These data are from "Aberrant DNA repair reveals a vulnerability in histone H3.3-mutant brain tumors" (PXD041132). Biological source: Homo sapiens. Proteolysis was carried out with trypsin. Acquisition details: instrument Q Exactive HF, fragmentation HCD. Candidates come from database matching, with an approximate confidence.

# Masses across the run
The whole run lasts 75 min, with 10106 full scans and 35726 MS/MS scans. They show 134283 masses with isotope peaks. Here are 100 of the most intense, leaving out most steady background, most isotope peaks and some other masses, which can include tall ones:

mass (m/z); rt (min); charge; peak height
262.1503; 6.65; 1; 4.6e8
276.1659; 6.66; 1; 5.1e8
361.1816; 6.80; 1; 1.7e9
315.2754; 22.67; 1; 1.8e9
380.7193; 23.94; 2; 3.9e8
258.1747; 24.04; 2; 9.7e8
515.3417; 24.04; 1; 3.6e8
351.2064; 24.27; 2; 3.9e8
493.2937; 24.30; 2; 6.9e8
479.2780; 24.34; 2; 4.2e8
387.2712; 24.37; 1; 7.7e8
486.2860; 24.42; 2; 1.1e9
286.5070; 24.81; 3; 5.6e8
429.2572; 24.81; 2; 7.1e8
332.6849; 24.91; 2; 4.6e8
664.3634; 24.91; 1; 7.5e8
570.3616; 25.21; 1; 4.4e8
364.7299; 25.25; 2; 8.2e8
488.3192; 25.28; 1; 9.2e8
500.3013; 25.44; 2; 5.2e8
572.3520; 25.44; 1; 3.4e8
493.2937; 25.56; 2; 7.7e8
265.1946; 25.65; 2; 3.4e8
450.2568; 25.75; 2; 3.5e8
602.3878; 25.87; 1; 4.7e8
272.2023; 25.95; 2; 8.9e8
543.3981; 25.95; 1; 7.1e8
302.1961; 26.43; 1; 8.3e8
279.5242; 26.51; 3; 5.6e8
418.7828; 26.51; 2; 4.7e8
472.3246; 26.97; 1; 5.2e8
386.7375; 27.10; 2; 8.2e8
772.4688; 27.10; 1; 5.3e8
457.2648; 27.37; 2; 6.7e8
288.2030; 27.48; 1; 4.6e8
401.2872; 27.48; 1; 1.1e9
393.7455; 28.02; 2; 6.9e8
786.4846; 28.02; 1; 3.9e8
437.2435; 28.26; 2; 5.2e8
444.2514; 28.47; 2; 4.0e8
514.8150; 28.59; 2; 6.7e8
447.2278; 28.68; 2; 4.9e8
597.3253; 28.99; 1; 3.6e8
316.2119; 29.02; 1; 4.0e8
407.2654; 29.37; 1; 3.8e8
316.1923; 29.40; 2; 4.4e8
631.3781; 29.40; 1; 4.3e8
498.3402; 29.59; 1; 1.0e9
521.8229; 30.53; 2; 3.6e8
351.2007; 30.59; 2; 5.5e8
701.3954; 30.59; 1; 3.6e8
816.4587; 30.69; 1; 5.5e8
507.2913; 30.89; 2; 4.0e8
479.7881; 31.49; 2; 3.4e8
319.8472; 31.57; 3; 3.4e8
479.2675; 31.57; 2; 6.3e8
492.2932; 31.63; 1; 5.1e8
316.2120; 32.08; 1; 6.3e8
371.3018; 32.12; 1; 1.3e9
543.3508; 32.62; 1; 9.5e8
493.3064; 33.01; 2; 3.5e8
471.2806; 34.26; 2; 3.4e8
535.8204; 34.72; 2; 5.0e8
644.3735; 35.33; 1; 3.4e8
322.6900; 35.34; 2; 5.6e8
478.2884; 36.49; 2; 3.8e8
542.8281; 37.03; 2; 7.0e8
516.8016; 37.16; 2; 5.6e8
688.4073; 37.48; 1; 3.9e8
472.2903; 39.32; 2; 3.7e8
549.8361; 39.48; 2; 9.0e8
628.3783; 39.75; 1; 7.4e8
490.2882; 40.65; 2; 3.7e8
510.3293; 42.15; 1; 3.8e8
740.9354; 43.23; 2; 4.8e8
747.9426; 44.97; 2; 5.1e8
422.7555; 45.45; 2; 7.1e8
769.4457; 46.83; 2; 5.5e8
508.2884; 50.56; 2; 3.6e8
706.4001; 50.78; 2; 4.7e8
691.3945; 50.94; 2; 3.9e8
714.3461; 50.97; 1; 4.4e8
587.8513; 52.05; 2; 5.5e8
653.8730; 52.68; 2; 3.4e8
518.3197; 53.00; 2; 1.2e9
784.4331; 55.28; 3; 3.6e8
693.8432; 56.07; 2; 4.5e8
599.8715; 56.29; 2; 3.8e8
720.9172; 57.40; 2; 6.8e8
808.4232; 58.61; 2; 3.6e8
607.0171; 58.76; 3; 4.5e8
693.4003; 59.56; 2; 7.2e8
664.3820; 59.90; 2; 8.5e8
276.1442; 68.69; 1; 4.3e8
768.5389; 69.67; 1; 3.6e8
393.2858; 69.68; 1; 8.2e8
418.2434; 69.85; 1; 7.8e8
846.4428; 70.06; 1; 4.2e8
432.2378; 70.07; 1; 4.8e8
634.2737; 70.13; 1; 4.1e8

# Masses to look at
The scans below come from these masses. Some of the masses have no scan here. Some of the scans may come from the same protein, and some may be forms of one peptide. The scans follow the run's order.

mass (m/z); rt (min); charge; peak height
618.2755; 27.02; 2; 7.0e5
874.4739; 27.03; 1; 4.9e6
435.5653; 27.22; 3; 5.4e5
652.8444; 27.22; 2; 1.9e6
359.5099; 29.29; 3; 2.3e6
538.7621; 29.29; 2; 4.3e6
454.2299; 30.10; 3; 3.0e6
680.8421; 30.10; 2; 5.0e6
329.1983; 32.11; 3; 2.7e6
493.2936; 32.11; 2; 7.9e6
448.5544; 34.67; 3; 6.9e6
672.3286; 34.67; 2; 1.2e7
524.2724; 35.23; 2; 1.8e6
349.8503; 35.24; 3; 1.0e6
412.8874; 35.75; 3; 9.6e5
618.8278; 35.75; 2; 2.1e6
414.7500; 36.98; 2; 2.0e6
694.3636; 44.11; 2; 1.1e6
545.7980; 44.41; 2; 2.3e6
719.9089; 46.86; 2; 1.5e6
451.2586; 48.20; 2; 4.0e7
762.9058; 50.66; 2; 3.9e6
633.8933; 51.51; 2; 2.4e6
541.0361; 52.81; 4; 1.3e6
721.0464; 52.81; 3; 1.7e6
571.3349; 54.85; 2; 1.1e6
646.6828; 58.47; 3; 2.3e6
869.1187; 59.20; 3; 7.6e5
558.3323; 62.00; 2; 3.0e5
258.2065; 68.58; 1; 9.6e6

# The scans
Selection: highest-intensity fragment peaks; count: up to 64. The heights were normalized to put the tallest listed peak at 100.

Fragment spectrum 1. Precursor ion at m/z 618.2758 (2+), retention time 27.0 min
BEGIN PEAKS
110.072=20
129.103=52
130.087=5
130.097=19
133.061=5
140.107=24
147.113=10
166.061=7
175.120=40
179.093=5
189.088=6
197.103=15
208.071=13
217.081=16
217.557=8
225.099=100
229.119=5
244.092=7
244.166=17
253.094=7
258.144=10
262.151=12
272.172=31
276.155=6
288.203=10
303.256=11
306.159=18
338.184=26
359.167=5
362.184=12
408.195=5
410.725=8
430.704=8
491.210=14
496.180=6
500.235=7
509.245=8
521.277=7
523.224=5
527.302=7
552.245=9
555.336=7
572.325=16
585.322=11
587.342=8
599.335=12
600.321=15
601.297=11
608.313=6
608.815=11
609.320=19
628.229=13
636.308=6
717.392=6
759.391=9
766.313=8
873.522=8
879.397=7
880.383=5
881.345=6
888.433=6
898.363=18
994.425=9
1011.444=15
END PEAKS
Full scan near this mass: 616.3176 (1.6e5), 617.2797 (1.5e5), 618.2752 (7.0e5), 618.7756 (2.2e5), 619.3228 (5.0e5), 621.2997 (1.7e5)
Possible sequences: {"SHLGNVHDQDN": "75%", "something else": "25%"}
Protein: PEST proteolytic signal-containing nuclear protein (PCNP, Q8WW12), if the peptide is right
Peak annotations: 110.072 is immonium H, 133.061 is y1, 197.103 is a2, 225.099 is b2, 338.184 is b3, 408.195 is internal GNVH, 430.704 is b8 2+, 496.180 is internal HDQD, 509.245 is b5, 552.245 is b10 2+, 608.313 is b6, 628.229 is y5, 881.345 is y8-NH3, 898.363 is y8, 994.425 is y9-NH3, 1011.444 is y9

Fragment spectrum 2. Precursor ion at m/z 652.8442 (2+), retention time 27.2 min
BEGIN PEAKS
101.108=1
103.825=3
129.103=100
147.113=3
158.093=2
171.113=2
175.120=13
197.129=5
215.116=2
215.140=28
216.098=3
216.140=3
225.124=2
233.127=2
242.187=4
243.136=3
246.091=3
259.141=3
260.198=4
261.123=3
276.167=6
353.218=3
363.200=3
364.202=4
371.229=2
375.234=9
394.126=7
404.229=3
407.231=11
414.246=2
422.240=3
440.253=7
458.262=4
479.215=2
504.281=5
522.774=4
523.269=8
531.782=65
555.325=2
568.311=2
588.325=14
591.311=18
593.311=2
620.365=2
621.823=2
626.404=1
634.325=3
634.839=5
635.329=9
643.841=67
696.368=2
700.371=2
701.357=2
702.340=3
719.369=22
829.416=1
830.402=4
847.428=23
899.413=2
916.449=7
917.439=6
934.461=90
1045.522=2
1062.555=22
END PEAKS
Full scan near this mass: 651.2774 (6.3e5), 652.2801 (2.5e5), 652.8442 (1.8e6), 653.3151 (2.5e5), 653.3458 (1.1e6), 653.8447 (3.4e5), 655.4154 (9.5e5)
Possible sequences: {"EIKSQQSEVTR": "99%"}
Protein: SH3 domain-binding glutamic acid-rich-like protein 3 (SH3BGRL3, Q9H299)
Peak annotations: 101.108 is immonium K, 158.093 is y1-NH3, 175.120 is y1, 215.140 is a2, 216.098 is internal SQ, 225.124 is b2-H2O, 242.187 is internal IK, 243.136 is b2, 259.141 is y2-NH3, 276.167 is y2, 353.218 is b3-H2O, 371.229 is b3, 375.234 is y3, 440.253 is b4-H2O, 458.262 is b4, 504.281 is y4, 522.774 is y9-H2O 2+, 523.269 is y9-NH3 2+, 531.782 is y9 2+, 568.311 is b5-H2O, 588.325 is y10 2+, 591.311 is y5, 643.841 is prec-H2O 2+, 696.368 is b6-H2O, 701.357 is y6-H2O, 702.340 is y6-NH3, 719.369 is y6, 829.416 is y7-H2O, 830.402 is y7-NH3, 847.428 is y7, 916.449 is y8-H2O, 917.439 is y8-NH3, 934.461 is y8, 1045.522 is y9-NH3, 1062.555 is y9

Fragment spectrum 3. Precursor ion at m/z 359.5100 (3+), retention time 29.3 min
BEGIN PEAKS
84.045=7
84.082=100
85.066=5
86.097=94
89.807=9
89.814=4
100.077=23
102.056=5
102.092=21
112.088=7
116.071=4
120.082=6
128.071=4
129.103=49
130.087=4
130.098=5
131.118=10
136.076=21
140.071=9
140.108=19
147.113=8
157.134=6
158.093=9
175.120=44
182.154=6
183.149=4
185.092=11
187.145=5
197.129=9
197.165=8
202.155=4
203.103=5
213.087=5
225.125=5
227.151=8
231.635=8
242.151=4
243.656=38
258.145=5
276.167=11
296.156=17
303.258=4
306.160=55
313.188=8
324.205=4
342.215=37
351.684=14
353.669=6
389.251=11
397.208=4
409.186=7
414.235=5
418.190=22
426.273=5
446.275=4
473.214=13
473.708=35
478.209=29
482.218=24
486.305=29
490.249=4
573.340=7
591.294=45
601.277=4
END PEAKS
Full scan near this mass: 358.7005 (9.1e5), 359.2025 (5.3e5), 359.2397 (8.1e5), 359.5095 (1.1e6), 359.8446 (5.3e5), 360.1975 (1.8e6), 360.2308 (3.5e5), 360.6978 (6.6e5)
Possible sequences: {"LQEDEMRR": "99%"}
Protein: UBX domain-containing protein 1 (UBXN1, Q04323)
Peak annotations: 84.045 is immonium E-H2O, 86.097 is immonium L/I, 102.056 is immonium E, 112.088 is immonium R-NH3, 158.093 is y1-NH3, 175.120 is y1, 225.125 is b2-NH3, 231.635 is y3 2+, 242.151 is b2, 296.156 is y4 2+, 353.669 is y5 2+, 409.186 is y6-H2O 2+, 418.190 is y6 2+, 473.214 is y7-H2O 2+, 473.708 is y7-NH3 2+, 482.218 is y7 2+

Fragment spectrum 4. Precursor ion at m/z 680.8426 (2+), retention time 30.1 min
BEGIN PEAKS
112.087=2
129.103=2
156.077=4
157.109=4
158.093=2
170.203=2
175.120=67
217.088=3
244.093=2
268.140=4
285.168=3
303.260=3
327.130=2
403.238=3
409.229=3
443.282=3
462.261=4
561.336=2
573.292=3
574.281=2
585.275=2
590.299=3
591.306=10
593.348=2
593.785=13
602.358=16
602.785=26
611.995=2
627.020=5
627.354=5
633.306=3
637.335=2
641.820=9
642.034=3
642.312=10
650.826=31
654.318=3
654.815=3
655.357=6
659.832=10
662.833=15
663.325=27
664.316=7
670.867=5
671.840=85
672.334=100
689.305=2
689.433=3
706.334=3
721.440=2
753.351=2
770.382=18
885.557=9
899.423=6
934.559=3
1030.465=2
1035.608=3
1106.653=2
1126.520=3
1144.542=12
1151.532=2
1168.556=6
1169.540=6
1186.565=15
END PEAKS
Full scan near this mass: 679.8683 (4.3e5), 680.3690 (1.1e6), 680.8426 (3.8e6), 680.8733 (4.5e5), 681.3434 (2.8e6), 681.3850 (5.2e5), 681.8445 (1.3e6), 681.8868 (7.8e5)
Possible sequences: {"QRLQEDEMRR": "99%"}
Protein: UBX domain-containing protein 1 (UBXN1, Q04323)
Peak annotations: 112.087 is immonium R-NH3, 157.109 is y1-H2O, 158.093 is y1-NH3, 175.120 is y1, 268.140 is b2-NH3, 285.168 is b2, 462.261 is y3, 573.292 is y4-H2O, 574.281 is y4-NH3, 585.275 is b9-NH3 2+, 591.306 is y4, 593.785 is b9 2+, 655.357 is b5, 671.840 is prec-H2O 2+, 672.334 is prec-NH3 2+, 689.305 is y5-NH3, 706.334 is y5, 753.351 is b6-NH3, 770.382 is b6, 899.423 is b7, 1030.465 is b8, 1168.556 is b9-H2O, 1169.540 is b9-NH3, 1186.565 is b9

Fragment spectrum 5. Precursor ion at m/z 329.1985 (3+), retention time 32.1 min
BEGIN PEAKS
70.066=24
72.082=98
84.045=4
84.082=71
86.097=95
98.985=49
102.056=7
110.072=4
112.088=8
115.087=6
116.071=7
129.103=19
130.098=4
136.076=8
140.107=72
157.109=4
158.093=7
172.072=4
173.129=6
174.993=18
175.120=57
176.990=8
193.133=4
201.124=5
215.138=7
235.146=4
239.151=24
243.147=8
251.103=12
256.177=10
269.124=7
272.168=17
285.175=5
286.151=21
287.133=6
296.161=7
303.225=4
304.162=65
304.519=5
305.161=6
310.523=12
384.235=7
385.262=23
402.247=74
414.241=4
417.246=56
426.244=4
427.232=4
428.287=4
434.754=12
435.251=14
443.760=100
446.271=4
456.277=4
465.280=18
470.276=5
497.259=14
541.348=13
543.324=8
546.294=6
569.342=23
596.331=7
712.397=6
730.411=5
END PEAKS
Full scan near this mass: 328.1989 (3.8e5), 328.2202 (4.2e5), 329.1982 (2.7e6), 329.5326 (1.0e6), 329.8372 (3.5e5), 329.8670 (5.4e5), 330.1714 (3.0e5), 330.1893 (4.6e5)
Possible sequences: {"VREK(prop)IER": "85%", "something else": "15%"}
Protein: UBX domain-containing protein 1 (UBXN1, Q04323)
Peak annotations: 72.082 is immonium V, 84.045 is immonium E-H2O, 86.097 is immonium L/I, 102.056 is immonium E, 112.088 is immonium R-NH3, 157.109 is y1-H2O, 158.093 is y1-NH3, 175.120 is y1, 239.151 is b2-NH3, 256.177 is b2, 285.175 is b4 2+, 286.151 is y2-H2O, 287.133 is y2-NH3, 304.162 is y2, 417.246 is y3, 434.754 is y6-H2O 2+, 435.251 is y6-NH3 2+, 443.760 is y6 2+, 470.276 is internal REK(prop), 541.348 is a4, 569.342 is b4, 712.397 is y5-H2O, 730.411 is y5

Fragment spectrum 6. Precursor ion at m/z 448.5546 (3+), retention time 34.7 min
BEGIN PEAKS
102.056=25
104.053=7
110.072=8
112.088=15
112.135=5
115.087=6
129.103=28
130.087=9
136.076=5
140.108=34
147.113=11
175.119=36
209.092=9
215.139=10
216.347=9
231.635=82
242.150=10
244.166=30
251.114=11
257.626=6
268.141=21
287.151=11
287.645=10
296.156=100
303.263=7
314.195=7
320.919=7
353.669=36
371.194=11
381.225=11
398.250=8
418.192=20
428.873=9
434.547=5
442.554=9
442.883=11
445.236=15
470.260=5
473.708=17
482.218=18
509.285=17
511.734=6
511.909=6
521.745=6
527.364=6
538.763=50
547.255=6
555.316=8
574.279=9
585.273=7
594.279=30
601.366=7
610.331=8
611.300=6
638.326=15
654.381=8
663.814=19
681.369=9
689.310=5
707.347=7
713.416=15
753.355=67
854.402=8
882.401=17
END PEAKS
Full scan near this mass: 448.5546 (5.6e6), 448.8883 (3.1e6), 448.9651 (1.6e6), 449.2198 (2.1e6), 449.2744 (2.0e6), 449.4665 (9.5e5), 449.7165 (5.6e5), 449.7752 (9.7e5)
Against scan 4, this peptide measures about 17.03 Da lighter. Recurring here: scan 4's y1. Moved by the same mass, divided by the ion's charge: that scan's b2 to 268.141, b5 to 638.326, b6 to 753.355, b7 to 882.401, b9 2+ to 585.273.
Possible sequences: {"(pyro)-QRLQEDEMRR": "99%"}
Protein: UBX domain-containing protein 1 (UBXN1, Q04323)
Peak annotations: 102.056 is immonium E, 104.053 is immonium M, 112.088 is immonium R-NH3, 175.119 is y1, 231.635 is y3 2+, 242.150 is internal LQ, 251.114 is b2-NH3, 268.141 is b2, 287.151 is y4-H2O 2+, 287.645 is y4-NH3 2+, 296.156 is y4 2+, 314.195 is y2-NH3, 353.669 is y5 2+, 371.194 is internal LQE, 381.225 is b3, 398.250 is internal RLQ, 418.192 is y6 2+, 442.554 is prec-H2O 3+, 442.883 is prec-NH3 3+, 445.236 is y3-NH3, 473.708 is y7-NH3 2+, 482.218 is y7 2+, 509.285 is b4, 538.763 is y8 2+, 574.279 is y4-NH3, 585.273 is b9 2+, 610.331 is a5, 638.326 is b5, 689.310 is y5-NH3, 753.355 is b6, 854.402 is a7, 882.401 is b7

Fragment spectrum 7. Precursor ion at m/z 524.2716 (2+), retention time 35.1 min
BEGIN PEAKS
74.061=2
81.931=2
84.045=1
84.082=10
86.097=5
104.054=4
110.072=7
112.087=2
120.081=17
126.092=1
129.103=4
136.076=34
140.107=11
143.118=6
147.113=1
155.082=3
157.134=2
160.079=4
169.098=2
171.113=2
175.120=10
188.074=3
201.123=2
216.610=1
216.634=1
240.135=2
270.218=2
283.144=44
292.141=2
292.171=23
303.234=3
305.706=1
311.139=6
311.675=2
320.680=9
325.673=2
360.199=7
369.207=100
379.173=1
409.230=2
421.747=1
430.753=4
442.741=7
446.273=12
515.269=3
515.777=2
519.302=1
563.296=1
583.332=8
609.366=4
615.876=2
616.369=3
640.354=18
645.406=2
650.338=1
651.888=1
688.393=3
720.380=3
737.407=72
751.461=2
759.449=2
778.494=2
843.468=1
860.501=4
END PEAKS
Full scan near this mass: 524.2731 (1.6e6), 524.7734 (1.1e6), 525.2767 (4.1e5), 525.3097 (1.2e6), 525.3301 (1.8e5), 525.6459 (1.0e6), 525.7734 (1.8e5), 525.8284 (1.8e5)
Possible sequences: {"YFPGHSK(prop)R": "90%"}
Protein: WD repeat-containing protein 82 (WDR82, Q6UXN9)
Peak annotations: 110.072 is immonium H, 112.087 is immonium R-NH3, 120.081 is immonium F, 136.076 is immonium Y, 155.082 is internal PG, 175.120 is y1, 283.144 is a2, 292.141 is internal PGH, 292.171 is y4 2+, 311.139 is b2, 311.675 is y5-H2O 2+, 320.680 is y5 2+, 360.199 is y6-H2O 2+, 369.207 is y6 2+, 379.173 is internal PGHS, 442.741 is y7 2+, 446.273 is y3, 515.269 is prec-H2O 2+, 563.296 is internal PGHSK(prop), 583.332 is y4, 640.354 is y5, 720.380 is y6-NH3, 737.407 is y6

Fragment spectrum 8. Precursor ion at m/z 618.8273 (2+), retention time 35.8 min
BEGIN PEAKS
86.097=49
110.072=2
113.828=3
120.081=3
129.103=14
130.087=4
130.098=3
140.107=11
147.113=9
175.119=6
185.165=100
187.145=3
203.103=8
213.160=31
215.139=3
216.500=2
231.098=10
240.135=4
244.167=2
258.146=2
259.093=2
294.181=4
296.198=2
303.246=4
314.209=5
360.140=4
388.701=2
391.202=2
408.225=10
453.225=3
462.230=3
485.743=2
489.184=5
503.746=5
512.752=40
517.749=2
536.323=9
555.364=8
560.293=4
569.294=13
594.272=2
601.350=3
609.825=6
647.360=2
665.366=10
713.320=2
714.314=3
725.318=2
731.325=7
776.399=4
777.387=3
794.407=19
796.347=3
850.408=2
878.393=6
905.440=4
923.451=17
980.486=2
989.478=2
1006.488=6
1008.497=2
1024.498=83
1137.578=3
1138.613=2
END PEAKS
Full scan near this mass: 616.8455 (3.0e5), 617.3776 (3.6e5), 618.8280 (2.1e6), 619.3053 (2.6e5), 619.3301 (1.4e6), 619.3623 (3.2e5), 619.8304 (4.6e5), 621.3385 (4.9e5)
Possible sequences: {"VITEEEKNFK": "99%"}
Protein: Large ribosomal subunit protein eL13 (RPL13, P26373)
Peak annotations: 86.097 is immonium L/I, 120.081 is immonium F, 129.103 is y1-H2O, 130.087 is y1-NH3, 147.113 is y1, 185.165 is a2, 187.145 is internal IT-CO, 203.103 is internal TE-CO, 213.160 is b2, 215.139 is internal IT, 231.098 is internal TE, 240.135 is internal EK-H2O, 258.146 is internal EK, 259.093 is internal EE, 294.181 is y2, 296.198 is b3-H2O, 314.209 is b3, 360.140 is internal TEE, 388.701 is y6-H2O 2+, 391.202 is y3-NH3, 408.225 is y3, 453.225 is y7-H2O 2+, 462.230 is y7 2+, 489.184 is internal TEEE, 503.746 is y8-H2O 2+, 512.752 is y8 2+, 536.323 is y4, 560.293 is y9-H2O 2+, 569.294 is y9 2+, 609.825 is prec-H2O 2+, 647.360 is y5-H2O, 665.366 is y5, 776.399 is y6-H2O, 777.387 is y6-NH3, 794.407 is y6, 905.440 is y7-H2O, 923.451 is y7, 1006.488 is y8-H2O, 1024.498 is y8, 1137.578 is y9

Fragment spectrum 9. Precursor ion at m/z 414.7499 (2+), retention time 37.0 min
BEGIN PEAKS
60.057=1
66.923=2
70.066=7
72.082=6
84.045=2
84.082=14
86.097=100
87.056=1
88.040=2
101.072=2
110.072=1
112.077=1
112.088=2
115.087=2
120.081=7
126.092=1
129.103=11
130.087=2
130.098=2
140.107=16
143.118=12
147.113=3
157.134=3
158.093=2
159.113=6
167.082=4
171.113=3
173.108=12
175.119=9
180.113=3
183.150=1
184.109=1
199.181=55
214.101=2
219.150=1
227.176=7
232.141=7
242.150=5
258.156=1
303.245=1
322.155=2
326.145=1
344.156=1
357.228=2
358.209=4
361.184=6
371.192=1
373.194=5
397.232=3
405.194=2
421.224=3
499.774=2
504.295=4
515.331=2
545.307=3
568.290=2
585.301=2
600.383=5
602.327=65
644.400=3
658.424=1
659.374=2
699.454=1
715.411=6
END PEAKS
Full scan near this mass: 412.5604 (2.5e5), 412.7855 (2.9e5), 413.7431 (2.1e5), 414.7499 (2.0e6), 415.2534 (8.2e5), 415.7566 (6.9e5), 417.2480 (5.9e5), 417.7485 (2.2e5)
Possible sequences: not identified

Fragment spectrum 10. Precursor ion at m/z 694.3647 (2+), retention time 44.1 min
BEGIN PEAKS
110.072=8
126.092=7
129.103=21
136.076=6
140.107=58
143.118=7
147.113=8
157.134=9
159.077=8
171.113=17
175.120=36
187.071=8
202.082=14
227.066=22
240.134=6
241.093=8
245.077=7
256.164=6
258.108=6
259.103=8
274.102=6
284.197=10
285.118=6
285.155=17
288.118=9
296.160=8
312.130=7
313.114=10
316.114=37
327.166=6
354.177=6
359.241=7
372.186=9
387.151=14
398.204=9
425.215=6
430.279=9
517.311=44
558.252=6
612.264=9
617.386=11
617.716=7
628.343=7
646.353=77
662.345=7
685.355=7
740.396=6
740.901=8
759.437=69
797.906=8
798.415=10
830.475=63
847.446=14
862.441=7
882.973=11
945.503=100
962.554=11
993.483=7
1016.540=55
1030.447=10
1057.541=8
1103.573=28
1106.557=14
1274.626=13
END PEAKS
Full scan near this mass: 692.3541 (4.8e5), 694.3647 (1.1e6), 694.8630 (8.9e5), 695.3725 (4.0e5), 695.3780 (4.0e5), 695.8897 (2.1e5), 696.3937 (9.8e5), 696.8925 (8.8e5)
Possible sequences: {"LGNSADALESAK(prop)R": "90%"}
Protein: Peroxisomal membrane protein 11B (PEX11B, O96011)
Peak annotations: 143.118 is a2, 159.077 is internal SA, 171.113 is b2, 175.120 is y1, 187.071 is internal AD, 202.082 is internal NS, 241.093 is internal GNS-H2O, 256.164 is internal AK(prop), 258.108 is internal ADA, 259.103 is internal GNS, 274.102 is internal SAD, 285.155 is b3, 288.118 is internal ESA, 354.177 is b4-H2O, 359.241 is y2, 372.186 is b4, 425.215 is b5-H2O, 430.279 is y3, 517.311 is y4, 558.252 is b6, 612.264 is b7-NH3, 628.343 is y5-H2O, 646.353 is y5, 685.355 is prec-H2O 2+, 759.437 is y6, 830.475 is y7, 945.503 is y8, 1016.540 is y9, 1103.573 is y10, 1274.626 is y12

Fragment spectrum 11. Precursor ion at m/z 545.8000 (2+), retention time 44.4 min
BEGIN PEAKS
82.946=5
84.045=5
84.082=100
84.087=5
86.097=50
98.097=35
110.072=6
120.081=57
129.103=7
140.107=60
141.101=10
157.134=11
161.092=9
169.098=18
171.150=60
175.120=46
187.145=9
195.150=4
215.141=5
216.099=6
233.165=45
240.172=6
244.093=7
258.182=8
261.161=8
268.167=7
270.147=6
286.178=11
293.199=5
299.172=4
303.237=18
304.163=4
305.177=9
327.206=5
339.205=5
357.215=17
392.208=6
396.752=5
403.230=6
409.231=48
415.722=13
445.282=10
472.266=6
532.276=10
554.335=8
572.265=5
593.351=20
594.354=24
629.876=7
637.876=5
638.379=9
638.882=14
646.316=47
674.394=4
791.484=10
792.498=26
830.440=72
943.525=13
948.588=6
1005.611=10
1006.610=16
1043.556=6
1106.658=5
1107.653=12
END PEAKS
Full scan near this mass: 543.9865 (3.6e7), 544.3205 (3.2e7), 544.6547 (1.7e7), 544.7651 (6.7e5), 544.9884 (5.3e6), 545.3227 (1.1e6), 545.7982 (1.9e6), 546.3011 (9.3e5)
Possible sequences: {"FLK(prop)NEVER": "90%"}
Protein: Coiled-coil domain-containing protein 6 (CCDC6, Q16204)
Peak annotations: 84.045 is immonium E-H2O, 86.097 is immonium L/I, 120.081 is immonium F, 175.120 is y1, 233.165 is a2, 261.161 is b2, 304.163 is y2, 403.230 is y3, 415.722 is y6 2+, 445.282 is b3, 472.266 is y7 2+, 532.276 is y4, 646.316 is y5, 830.440 is y6, 943.525 is y7

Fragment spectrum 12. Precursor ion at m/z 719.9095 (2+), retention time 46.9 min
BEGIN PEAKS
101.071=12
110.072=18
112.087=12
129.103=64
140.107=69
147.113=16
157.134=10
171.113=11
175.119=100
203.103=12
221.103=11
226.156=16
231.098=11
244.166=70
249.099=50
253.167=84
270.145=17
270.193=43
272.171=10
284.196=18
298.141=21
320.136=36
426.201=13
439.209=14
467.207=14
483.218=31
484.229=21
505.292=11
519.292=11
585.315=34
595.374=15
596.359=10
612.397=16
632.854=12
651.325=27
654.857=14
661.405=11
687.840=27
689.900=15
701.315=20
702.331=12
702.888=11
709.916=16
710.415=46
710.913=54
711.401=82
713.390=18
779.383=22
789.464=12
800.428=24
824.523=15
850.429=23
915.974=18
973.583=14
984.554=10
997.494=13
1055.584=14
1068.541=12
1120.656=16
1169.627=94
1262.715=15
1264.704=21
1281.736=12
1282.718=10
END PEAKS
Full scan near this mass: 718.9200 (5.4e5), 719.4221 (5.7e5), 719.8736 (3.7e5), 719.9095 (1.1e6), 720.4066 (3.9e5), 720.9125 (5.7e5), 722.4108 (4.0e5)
Possible sequences: unidentified

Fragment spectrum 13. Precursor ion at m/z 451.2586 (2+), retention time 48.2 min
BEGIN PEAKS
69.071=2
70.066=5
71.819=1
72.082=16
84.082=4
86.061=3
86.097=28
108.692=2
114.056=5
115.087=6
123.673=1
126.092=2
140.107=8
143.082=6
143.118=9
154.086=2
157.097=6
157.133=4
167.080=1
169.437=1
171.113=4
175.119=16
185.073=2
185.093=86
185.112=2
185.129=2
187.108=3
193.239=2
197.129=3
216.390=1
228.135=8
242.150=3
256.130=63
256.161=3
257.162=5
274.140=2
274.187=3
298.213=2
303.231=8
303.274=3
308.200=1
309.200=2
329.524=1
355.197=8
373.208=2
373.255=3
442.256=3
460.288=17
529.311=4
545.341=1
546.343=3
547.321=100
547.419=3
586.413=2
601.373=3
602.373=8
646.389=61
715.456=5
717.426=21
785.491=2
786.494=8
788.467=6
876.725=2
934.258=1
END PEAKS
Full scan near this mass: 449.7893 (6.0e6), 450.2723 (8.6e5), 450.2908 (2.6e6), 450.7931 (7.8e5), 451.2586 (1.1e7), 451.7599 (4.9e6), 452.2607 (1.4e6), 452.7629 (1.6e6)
Possible sequences: {"(ac)-AAAVSSVVR": "99%"}
Protein: RAB7A-interacting MON1-CCZ1 complex subunit 1 (RIMOC1, A6NDU8)
Peak annotations: 72.082 is immonium V, 86.061 is a1, 114.056 is b1, 115.087 is internal AA-CO, 143.082 is internal AA, 143.118 is internal AV-CO, 157.097 is a2, 167.080 is b2-H2O, 171.113 is internal AV, 175.119 is y1, 185.093 is b2, 187.108 is internal VS, 228.135 is a3, 242.150 is internal AAV, 256.130 is b3, 257.162 is y2-NH3, 274.140 is internal VSS, 274.187 is y2, 355.197 is b4, 373.208 is internal VSSV, 373.255 is y3, 442.256 is prec-H2O 2+, 460.288 is y4, 529.311 is y5-H2O, 547.321 is y5, 646.389 is y6, 717.426 is y7, 788.467 is y8

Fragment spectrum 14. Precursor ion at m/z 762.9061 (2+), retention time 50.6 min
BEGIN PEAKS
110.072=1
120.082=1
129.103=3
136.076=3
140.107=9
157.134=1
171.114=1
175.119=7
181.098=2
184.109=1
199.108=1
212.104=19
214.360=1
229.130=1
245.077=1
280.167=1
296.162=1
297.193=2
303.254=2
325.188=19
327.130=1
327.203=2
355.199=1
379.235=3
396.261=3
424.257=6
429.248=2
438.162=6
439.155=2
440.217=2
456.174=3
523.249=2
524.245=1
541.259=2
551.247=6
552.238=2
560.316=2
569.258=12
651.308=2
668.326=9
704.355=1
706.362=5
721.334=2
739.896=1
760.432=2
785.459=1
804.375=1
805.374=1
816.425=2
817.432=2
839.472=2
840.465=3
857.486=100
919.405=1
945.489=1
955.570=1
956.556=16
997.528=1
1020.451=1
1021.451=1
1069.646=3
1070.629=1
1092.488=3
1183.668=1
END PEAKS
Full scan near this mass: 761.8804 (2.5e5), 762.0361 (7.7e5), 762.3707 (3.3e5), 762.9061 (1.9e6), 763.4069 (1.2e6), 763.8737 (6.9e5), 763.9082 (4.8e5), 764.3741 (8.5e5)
Possible sequences: {"EDPNLVPSISNK(prop)R": "90%"}
Protein: Cytochrome c oxidase subunit 5B, mitochondrial (COX5B, P10606)
Peak annotations: 175.119 is y1, 184.109 is internal PN-CO, 212.104 is internal PN, 245.077 is b2, 325.188 is internal PNL, 327.130 is internal DPN, 327.203 is internal NLV, 424.257 is internal PNLV, 429.248 is y7 2+, 438.162 is b4-H2O, 440.217 is internal DPNL, 456.174 is b4, 541.259 is a5, 551.247 is b5-H2O, 560.316 is y4, 569.258 is b5, 668.326 is b6, 760.432 is y6, 839.472 is y7-H2O, 840.465 is y7-NH3, 857.486 is y7, 956.556 is y8, 1069.646 is y9

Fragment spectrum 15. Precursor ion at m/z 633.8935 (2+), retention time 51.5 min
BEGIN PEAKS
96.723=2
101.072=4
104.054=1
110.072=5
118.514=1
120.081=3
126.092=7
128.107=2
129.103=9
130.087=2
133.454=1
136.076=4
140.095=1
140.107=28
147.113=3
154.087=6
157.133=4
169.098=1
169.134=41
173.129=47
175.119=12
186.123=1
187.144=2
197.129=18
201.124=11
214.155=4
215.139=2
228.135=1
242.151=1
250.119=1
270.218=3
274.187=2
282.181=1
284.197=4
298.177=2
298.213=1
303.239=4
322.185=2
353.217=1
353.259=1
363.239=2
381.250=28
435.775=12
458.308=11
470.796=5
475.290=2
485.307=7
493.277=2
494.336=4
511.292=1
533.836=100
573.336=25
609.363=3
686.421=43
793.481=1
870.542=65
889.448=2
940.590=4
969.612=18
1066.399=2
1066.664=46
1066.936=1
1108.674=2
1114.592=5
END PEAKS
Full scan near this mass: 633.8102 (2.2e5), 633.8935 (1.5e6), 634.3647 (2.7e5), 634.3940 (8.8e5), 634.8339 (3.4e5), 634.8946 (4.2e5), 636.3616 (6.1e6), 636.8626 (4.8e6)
Possible sequences: {"TVPVK(prop)IDK(prop)VR": "90%"}
Protein: Signal recognition particle subunit SRP68 (SRP68, Q9UHB9)
Peak annotations: 169.134 is internal VP-CO, 173.129 is a2, 175.119 is y1, 197.129 is internal VP, 201.124 is b2, 270.218 is internal K(prop)I-CO, 274.187 is y2, 282.181 is b5-H2O 2+, 284.197 is internal VK(prop), 298.177 is b3, 298.213 is internal K(prop)I, 381.250 is internal PVK(prop), 435.775 is y6 2+, 458.308 is y3, 485.307 is y7 2+, 494.336 is internal PVK(prop)I, 533.836 is y8 2+, 573.336 is y4, 609.363 is internal PVK(prop)ID, 686.421 is y5, 793.481 is internal PVK(prop)IDK(prop), 870.542 is y6, 969.612 is y7, 1066.664 is y8

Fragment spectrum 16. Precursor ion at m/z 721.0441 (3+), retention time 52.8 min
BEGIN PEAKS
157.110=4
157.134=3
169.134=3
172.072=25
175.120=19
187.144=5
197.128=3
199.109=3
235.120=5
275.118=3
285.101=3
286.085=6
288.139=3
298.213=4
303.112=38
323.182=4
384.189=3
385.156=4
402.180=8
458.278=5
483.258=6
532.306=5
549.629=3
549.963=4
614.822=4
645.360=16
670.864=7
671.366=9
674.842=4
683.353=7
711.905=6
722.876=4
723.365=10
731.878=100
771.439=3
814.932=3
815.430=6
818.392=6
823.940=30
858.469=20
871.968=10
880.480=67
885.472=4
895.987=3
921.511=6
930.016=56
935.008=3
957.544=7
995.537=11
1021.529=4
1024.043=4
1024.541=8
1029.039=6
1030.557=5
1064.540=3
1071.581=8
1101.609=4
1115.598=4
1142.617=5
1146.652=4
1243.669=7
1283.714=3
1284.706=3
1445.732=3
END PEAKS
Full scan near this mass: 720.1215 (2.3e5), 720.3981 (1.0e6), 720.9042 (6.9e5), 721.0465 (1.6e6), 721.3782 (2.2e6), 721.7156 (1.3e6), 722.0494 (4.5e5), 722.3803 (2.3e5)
Possible sequences: {"NGMVLK(prop)PHFHK(prop)DWQRR": "90%"}
Protein: Large ribosomal subunit protein eL13 (RPL13, P26373)
Peak annotations: 157.110 is y1-H2O, 172.072 is b2, 175.120 is y1, 235.120 is internal PH, 275.118 is a3, 285.101 is b3-H2O, 286.085 is b3-NH3, 288.139 is internal GMV, 298.213 is internal LK(prop), 303.112 is b3, 323.182 is y4 2+, 385.156 is b4-NH3, 402.180 is b4, 614.822 is y8 2+, 645.360 is y4, 674.842 is y9-NH3 2+, 683.353 is y9 2+, 722.876 is y10-H2O 2+, 723.365 is y10-NH3 2+, 731.878 is y10 2+, 814.932 is y11-H2O 2+, 815.430 is y11-NH3 2+, 818.392 is internal PHFHK(prop)D, 823.940 is y11 2+, 871.968 is y12-NH3 2+, 880.480 is y12 2+, 930.016 is y13 2+, 995.537 is y14 2+, 1024.043 is y15 2+, 1024.541 is y15 2+ iso1, 1064.540 is y7-NH3, 1445.732 is y10-NH3

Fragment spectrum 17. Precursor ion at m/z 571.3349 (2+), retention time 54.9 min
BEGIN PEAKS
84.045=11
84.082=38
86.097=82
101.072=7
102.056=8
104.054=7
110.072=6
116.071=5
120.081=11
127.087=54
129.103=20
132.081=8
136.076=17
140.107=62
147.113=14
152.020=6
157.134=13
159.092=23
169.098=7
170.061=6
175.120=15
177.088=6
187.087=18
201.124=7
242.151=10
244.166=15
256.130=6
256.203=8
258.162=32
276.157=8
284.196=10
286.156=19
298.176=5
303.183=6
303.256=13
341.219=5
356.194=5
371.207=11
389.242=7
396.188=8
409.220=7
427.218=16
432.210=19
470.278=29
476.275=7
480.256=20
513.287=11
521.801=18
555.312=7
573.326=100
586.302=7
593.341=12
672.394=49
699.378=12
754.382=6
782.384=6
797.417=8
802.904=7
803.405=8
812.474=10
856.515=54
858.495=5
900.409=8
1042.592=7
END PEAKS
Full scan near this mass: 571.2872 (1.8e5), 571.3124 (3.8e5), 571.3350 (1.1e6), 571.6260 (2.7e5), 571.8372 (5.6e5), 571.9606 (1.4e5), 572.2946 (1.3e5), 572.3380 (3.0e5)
Possible sequences: {"VWK(prop)VPSLEK": "90%"}
Protein: Guanine nucleotide-exchange factor SEC12 (PREB, Q9HCU5)
Peak annotations: 84.045 is immonium E-H2O, 84.082 is immonium K-NH3, 86.097 is immonium L/I, 102.056 is immonium E, 129.103 is y1-H2O, 147.113 is y1, 159.092 is immonium W, 201.124 is internal SL, 256.203 is internal K(prop)V-CO, 258.162 is a2, 276.157 is y2, 284.196 is internal K(prop)V, 286.156 is b2, 298.176 is internal PSL, 371.207 is internal WK(prop), 389.242 is y3, 427.218 is internal PSLE, 470.278 is b3, 476.275 is y4, 513.287 is y8-NH3 2+, 521.801 is y8 2+, 555.312 is y5-H2O, 573.326 is y5, 672.394 is y6, 856.515 is y7, 1042.592 is y8

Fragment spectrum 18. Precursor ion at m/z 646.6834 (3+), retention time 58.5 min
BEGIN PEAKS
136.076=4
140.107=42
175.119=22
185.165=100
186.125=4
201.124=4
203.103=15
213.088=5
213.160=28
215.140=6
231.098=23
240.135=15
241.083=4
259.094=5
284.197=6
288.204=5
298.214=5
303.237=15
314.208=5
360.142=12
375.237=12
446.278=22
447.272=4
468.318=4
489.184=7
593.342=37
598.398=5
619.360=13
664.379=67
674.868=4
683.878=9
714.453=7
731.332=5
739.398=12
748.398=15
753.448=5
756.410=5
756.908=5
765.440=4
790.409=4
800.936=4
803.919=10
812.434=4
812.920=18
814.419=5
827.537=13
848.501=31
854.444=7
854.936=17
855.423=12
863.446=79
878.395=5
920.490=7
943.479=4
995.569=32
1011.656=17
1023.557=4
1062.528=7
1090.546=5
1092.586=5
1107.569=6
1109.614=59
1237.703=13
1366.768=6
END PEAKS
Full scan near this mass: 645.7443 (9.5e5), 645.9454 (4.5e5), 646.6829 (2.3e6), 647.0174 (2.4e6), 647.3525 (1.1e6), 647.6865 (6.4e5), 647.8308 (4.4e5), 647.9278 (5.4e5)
Compared with scan 8, this peptide measures about 701.39 Da heavier. Recurring here: scan 8's b2 and b3. Shifted by that mass, divided by the ion's charge: that scan's y1 to 848.501 (y7 here), y2 to 995.569 (y8 here), y3 to 1109.614 (y9 here), y4 to 1237.703 (y10 here), y7 2+ to 812.920 (y13 2+ here).
Possible sequences: {"VITEEEKNFK(prop)AFASLR": "90%"}
Protein: Large ribosomal subunit protein eL13 (RPL13, P26373)
Peak annotations: 175.119 is y1, 185.165 is a2, 201.124 is internal SL, 203.103 is internal TE-CO, 213.088 is internal TE-H2O, 213.160 is b2, 215.140 is internal IT, 231.098 is internal TE, 241.083 is internal EE-H2O, 259.094 is internal EE, 288.204 is y2, 314.208 is b3, 360.142 is internal TEE, 375.237 is y3, 446.278 is y4, 489.184 is internal TEEE, 593.342 is y5, 619.360 is y10 2+, 664.379 is y6, 674.868 is y11-H2O 2+, 683.878 is y11 2+, 739.398 is y12-H2O 2+, 748.398 is y12 2+, 803.919 is y13-H2O 2+, 812.920 is y13 2+, 848.501 is y7, 854.444 is y14-H2O 2+, 854.936 is y14-NH3 2+, 863.446 is y14 2+, 943.479 is b8, 995.569 is y8, 1090.546 is b9, 1092.586 is y9-NH3, 1109.614 is y9, 1237.703 is y10

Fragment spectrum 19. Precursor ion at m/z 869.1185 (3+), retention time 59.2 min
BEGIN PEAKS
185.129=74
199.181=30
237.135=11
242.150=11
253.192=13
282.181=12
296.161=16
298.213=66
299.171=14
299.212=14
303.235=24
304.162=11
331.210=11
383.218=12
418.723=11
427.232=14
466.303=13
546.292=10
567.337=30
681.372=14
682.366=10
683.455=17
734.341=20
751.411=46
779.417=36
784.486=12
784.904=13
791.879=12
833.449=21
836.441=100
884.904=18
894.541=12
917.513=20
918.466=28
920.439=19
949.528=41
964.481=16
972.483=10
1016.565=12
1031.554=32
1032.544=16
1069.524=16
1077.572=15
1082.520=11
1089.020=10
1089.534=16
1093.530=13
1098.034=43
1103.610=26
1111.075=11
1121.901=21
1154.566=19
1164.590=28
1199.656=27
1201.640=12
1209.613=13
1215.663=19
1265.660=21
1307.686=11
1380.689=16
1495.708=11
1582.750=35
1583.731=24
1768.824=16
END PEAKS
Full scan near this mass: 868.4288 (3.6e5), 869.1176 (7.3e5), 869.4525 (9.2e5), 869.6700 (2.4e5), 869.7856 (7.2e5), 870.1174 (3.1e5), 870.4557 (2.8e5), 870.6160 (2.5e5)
Possible sequences: {"IALLGGGK(prop)AWSDDTSQLGPDK(prop)HAR": "90%"}
Protein: General transcription factor IIH subunit 4 (GTF2H4, Q92759)
Peak annotations: 185.129 is b2, 242.150 is internal GK(prop), 298.213 is b3, 299.171 is internal GGK(prop), 383.218 is y3, 418.723 is y7 2+, 567.337 is y4, 682.366 is y5, 779.417 is y6, 791.879 is y14 2+, 836.441 is y7, 920.439 is y16 2+, 949.528 is y8, 1069.524 is y19 2+, 1077.572 is y9, 1089.020 is y20-H2O 2+, 1098.034 is y20 2+, 1154.566 is y21 2+, 1265.660 is y11, 1380.689 is y12, 1495.708 is y13, 1582.750 is y14, 1768.824 is y15

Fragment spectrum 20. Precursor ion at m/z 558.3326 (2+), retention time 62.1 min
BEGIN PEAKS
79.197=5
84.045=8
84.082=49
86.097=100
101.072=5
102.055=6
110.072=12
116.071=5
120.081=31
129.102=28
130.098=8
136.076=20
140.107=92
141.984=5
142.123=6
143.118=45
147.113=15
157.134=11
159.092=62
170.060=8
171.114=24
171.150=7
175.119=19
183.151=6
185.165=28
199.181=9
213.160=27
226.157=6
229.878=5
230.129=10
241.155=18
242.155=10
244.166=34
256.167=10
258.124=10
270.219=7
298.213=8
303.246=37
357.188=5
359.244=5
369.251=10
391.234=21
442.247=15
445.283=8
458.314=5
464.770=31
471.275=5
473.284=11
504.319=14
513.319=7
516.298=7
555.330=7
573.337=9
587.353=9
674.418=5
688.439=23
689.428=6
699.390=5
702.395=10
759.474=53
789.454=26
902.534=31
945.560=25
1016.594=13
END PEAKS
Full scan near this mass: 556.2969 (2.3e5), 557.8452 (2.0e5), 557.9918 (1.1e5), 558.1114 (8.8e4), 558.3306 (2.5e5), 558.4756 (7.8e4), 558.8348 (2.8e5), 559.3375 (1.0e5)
Possible sequences: {"VAWAK(prop)LFPK": "90%"}
Protein: Mitogen-activated protein kinase 3 (MAPK3, P27361)
Peak annotations: 84.082 is immonium K-NH3, 86.097 is immonium L/I, 120.081 is immonium F, 129.102 is y1-H2O, 143.118 is a2, 147.113 is y1, 159.092 is immonium W, 171.114 is b2, 226.157 is y2-H2O, 230.129 is internal AW-CO, 244.166 is y2, 256.167 is internal AK(prop), 258.124 is internal AW, 270.219 is internal K(prop)L-CO, 298.213 is internal K(prop)L, 357.188 is b3, 369.251 is internal AK(prop)L, 391.234 is y3, 442.247 is internal WAK(prop), 445.283 is internal K(prop)LF, 464.770 is y7-NH3 2+, 473.284 is y7 2+, 504.319 is y4, 555.330 is internal WAK(prop)L, 688.439 is y5, 759.474 is y6, 945.560 is y7, 1016.594 is y8

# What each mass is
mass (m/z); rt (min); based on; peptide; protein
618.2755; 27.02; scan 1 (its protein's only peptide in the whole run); SHLGNVHDQDN (uncertain); PCNP, if the peptide is right (rests on one peptide)
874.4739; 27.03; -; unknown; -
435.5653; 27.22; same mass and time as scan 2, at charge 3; EIKSQQSEVTR; SH3BGRL3
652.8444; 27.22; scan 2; EIKSQQSEVTR; SH3BGRL3
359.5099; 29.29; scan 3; LQEDEMRR; UBXN1
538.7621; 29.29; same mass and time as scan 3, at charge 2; LQEDEMRR; UBXN1
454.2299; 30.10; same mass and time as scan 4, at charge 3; QRLQEDEMRR; UBXN1
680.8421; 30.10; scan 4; QRLQEDEMRR; UBXN1
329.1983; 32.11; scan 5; VREK(prop)IER; UBXN1
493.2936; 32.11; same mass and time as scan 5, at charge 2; VREK(prop)IER; UBXN1
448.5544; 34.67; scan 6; (pyro)-QRLQEDEMRR; UBXN1
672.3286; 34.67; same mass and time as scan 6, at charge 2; (pyro)-QRLQEDEMRR; UBXN1
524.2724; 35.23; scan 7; YFPGHSK(prop)R; WDR82
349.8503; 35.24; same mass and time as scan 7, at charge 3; YFPGHSK(prop)R; WDR82
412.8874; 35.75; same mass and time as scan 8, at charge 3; VITEEEKNFK; RPL13
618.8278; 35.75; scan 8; VITEEEKNFK; RPL13
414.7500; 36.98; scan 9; unknown; -
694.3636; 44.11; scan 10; LGNSADALESAK(prop)R; PEX11B
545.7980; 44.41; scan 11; FLK(prop)NEVER; CCDC6
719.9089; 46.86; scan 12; unknown; -
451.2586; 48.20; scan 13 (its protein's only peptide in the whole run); (ac)-AAAVSSVVR; RIMOC1 (rests on one peptide)
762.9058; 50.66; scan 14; EDPNLVPSISNK(prop)R; COX5B
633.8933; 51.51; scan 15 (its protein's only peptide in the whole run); TVPVK(prop)IDK(prop)VR; SRP68 (rests on one peptide)
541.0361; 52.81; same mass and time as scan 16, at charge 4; NGMVLK(prop)PHFHK(prop)DWQRR; RPL13
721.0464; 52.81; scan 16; NGMVLK(prop)PHFHK(prop)DWQRR; RPL13
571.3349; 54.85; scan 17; VWK(prop)VPSLEK; PREB
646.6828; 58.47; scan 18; VITEEEKNFK(prop)AFASLR; RPL13
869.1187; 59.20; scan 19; IALLGGGK(prop)AWSDDTSQLGPDK(prop)HAR; GTF2H4
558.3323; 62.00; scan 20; VAWAK(prop)LFPK; MAPK3
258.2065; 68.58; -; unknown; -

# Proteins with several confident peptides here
- Scans 3, 4, 5 and 6: 3 peptides of UBX domain-containing protein 1 (UBXN1, Q04323). These scans cover residues 136-145 and 164-170 of its 297 residues.
- Scans 8, 16 and 18: 3 peptides of Large ribosomal subunit protein eL13 (RPL13, P26373). These scans cover residues 6-21 and 168-183 of its 211 residues.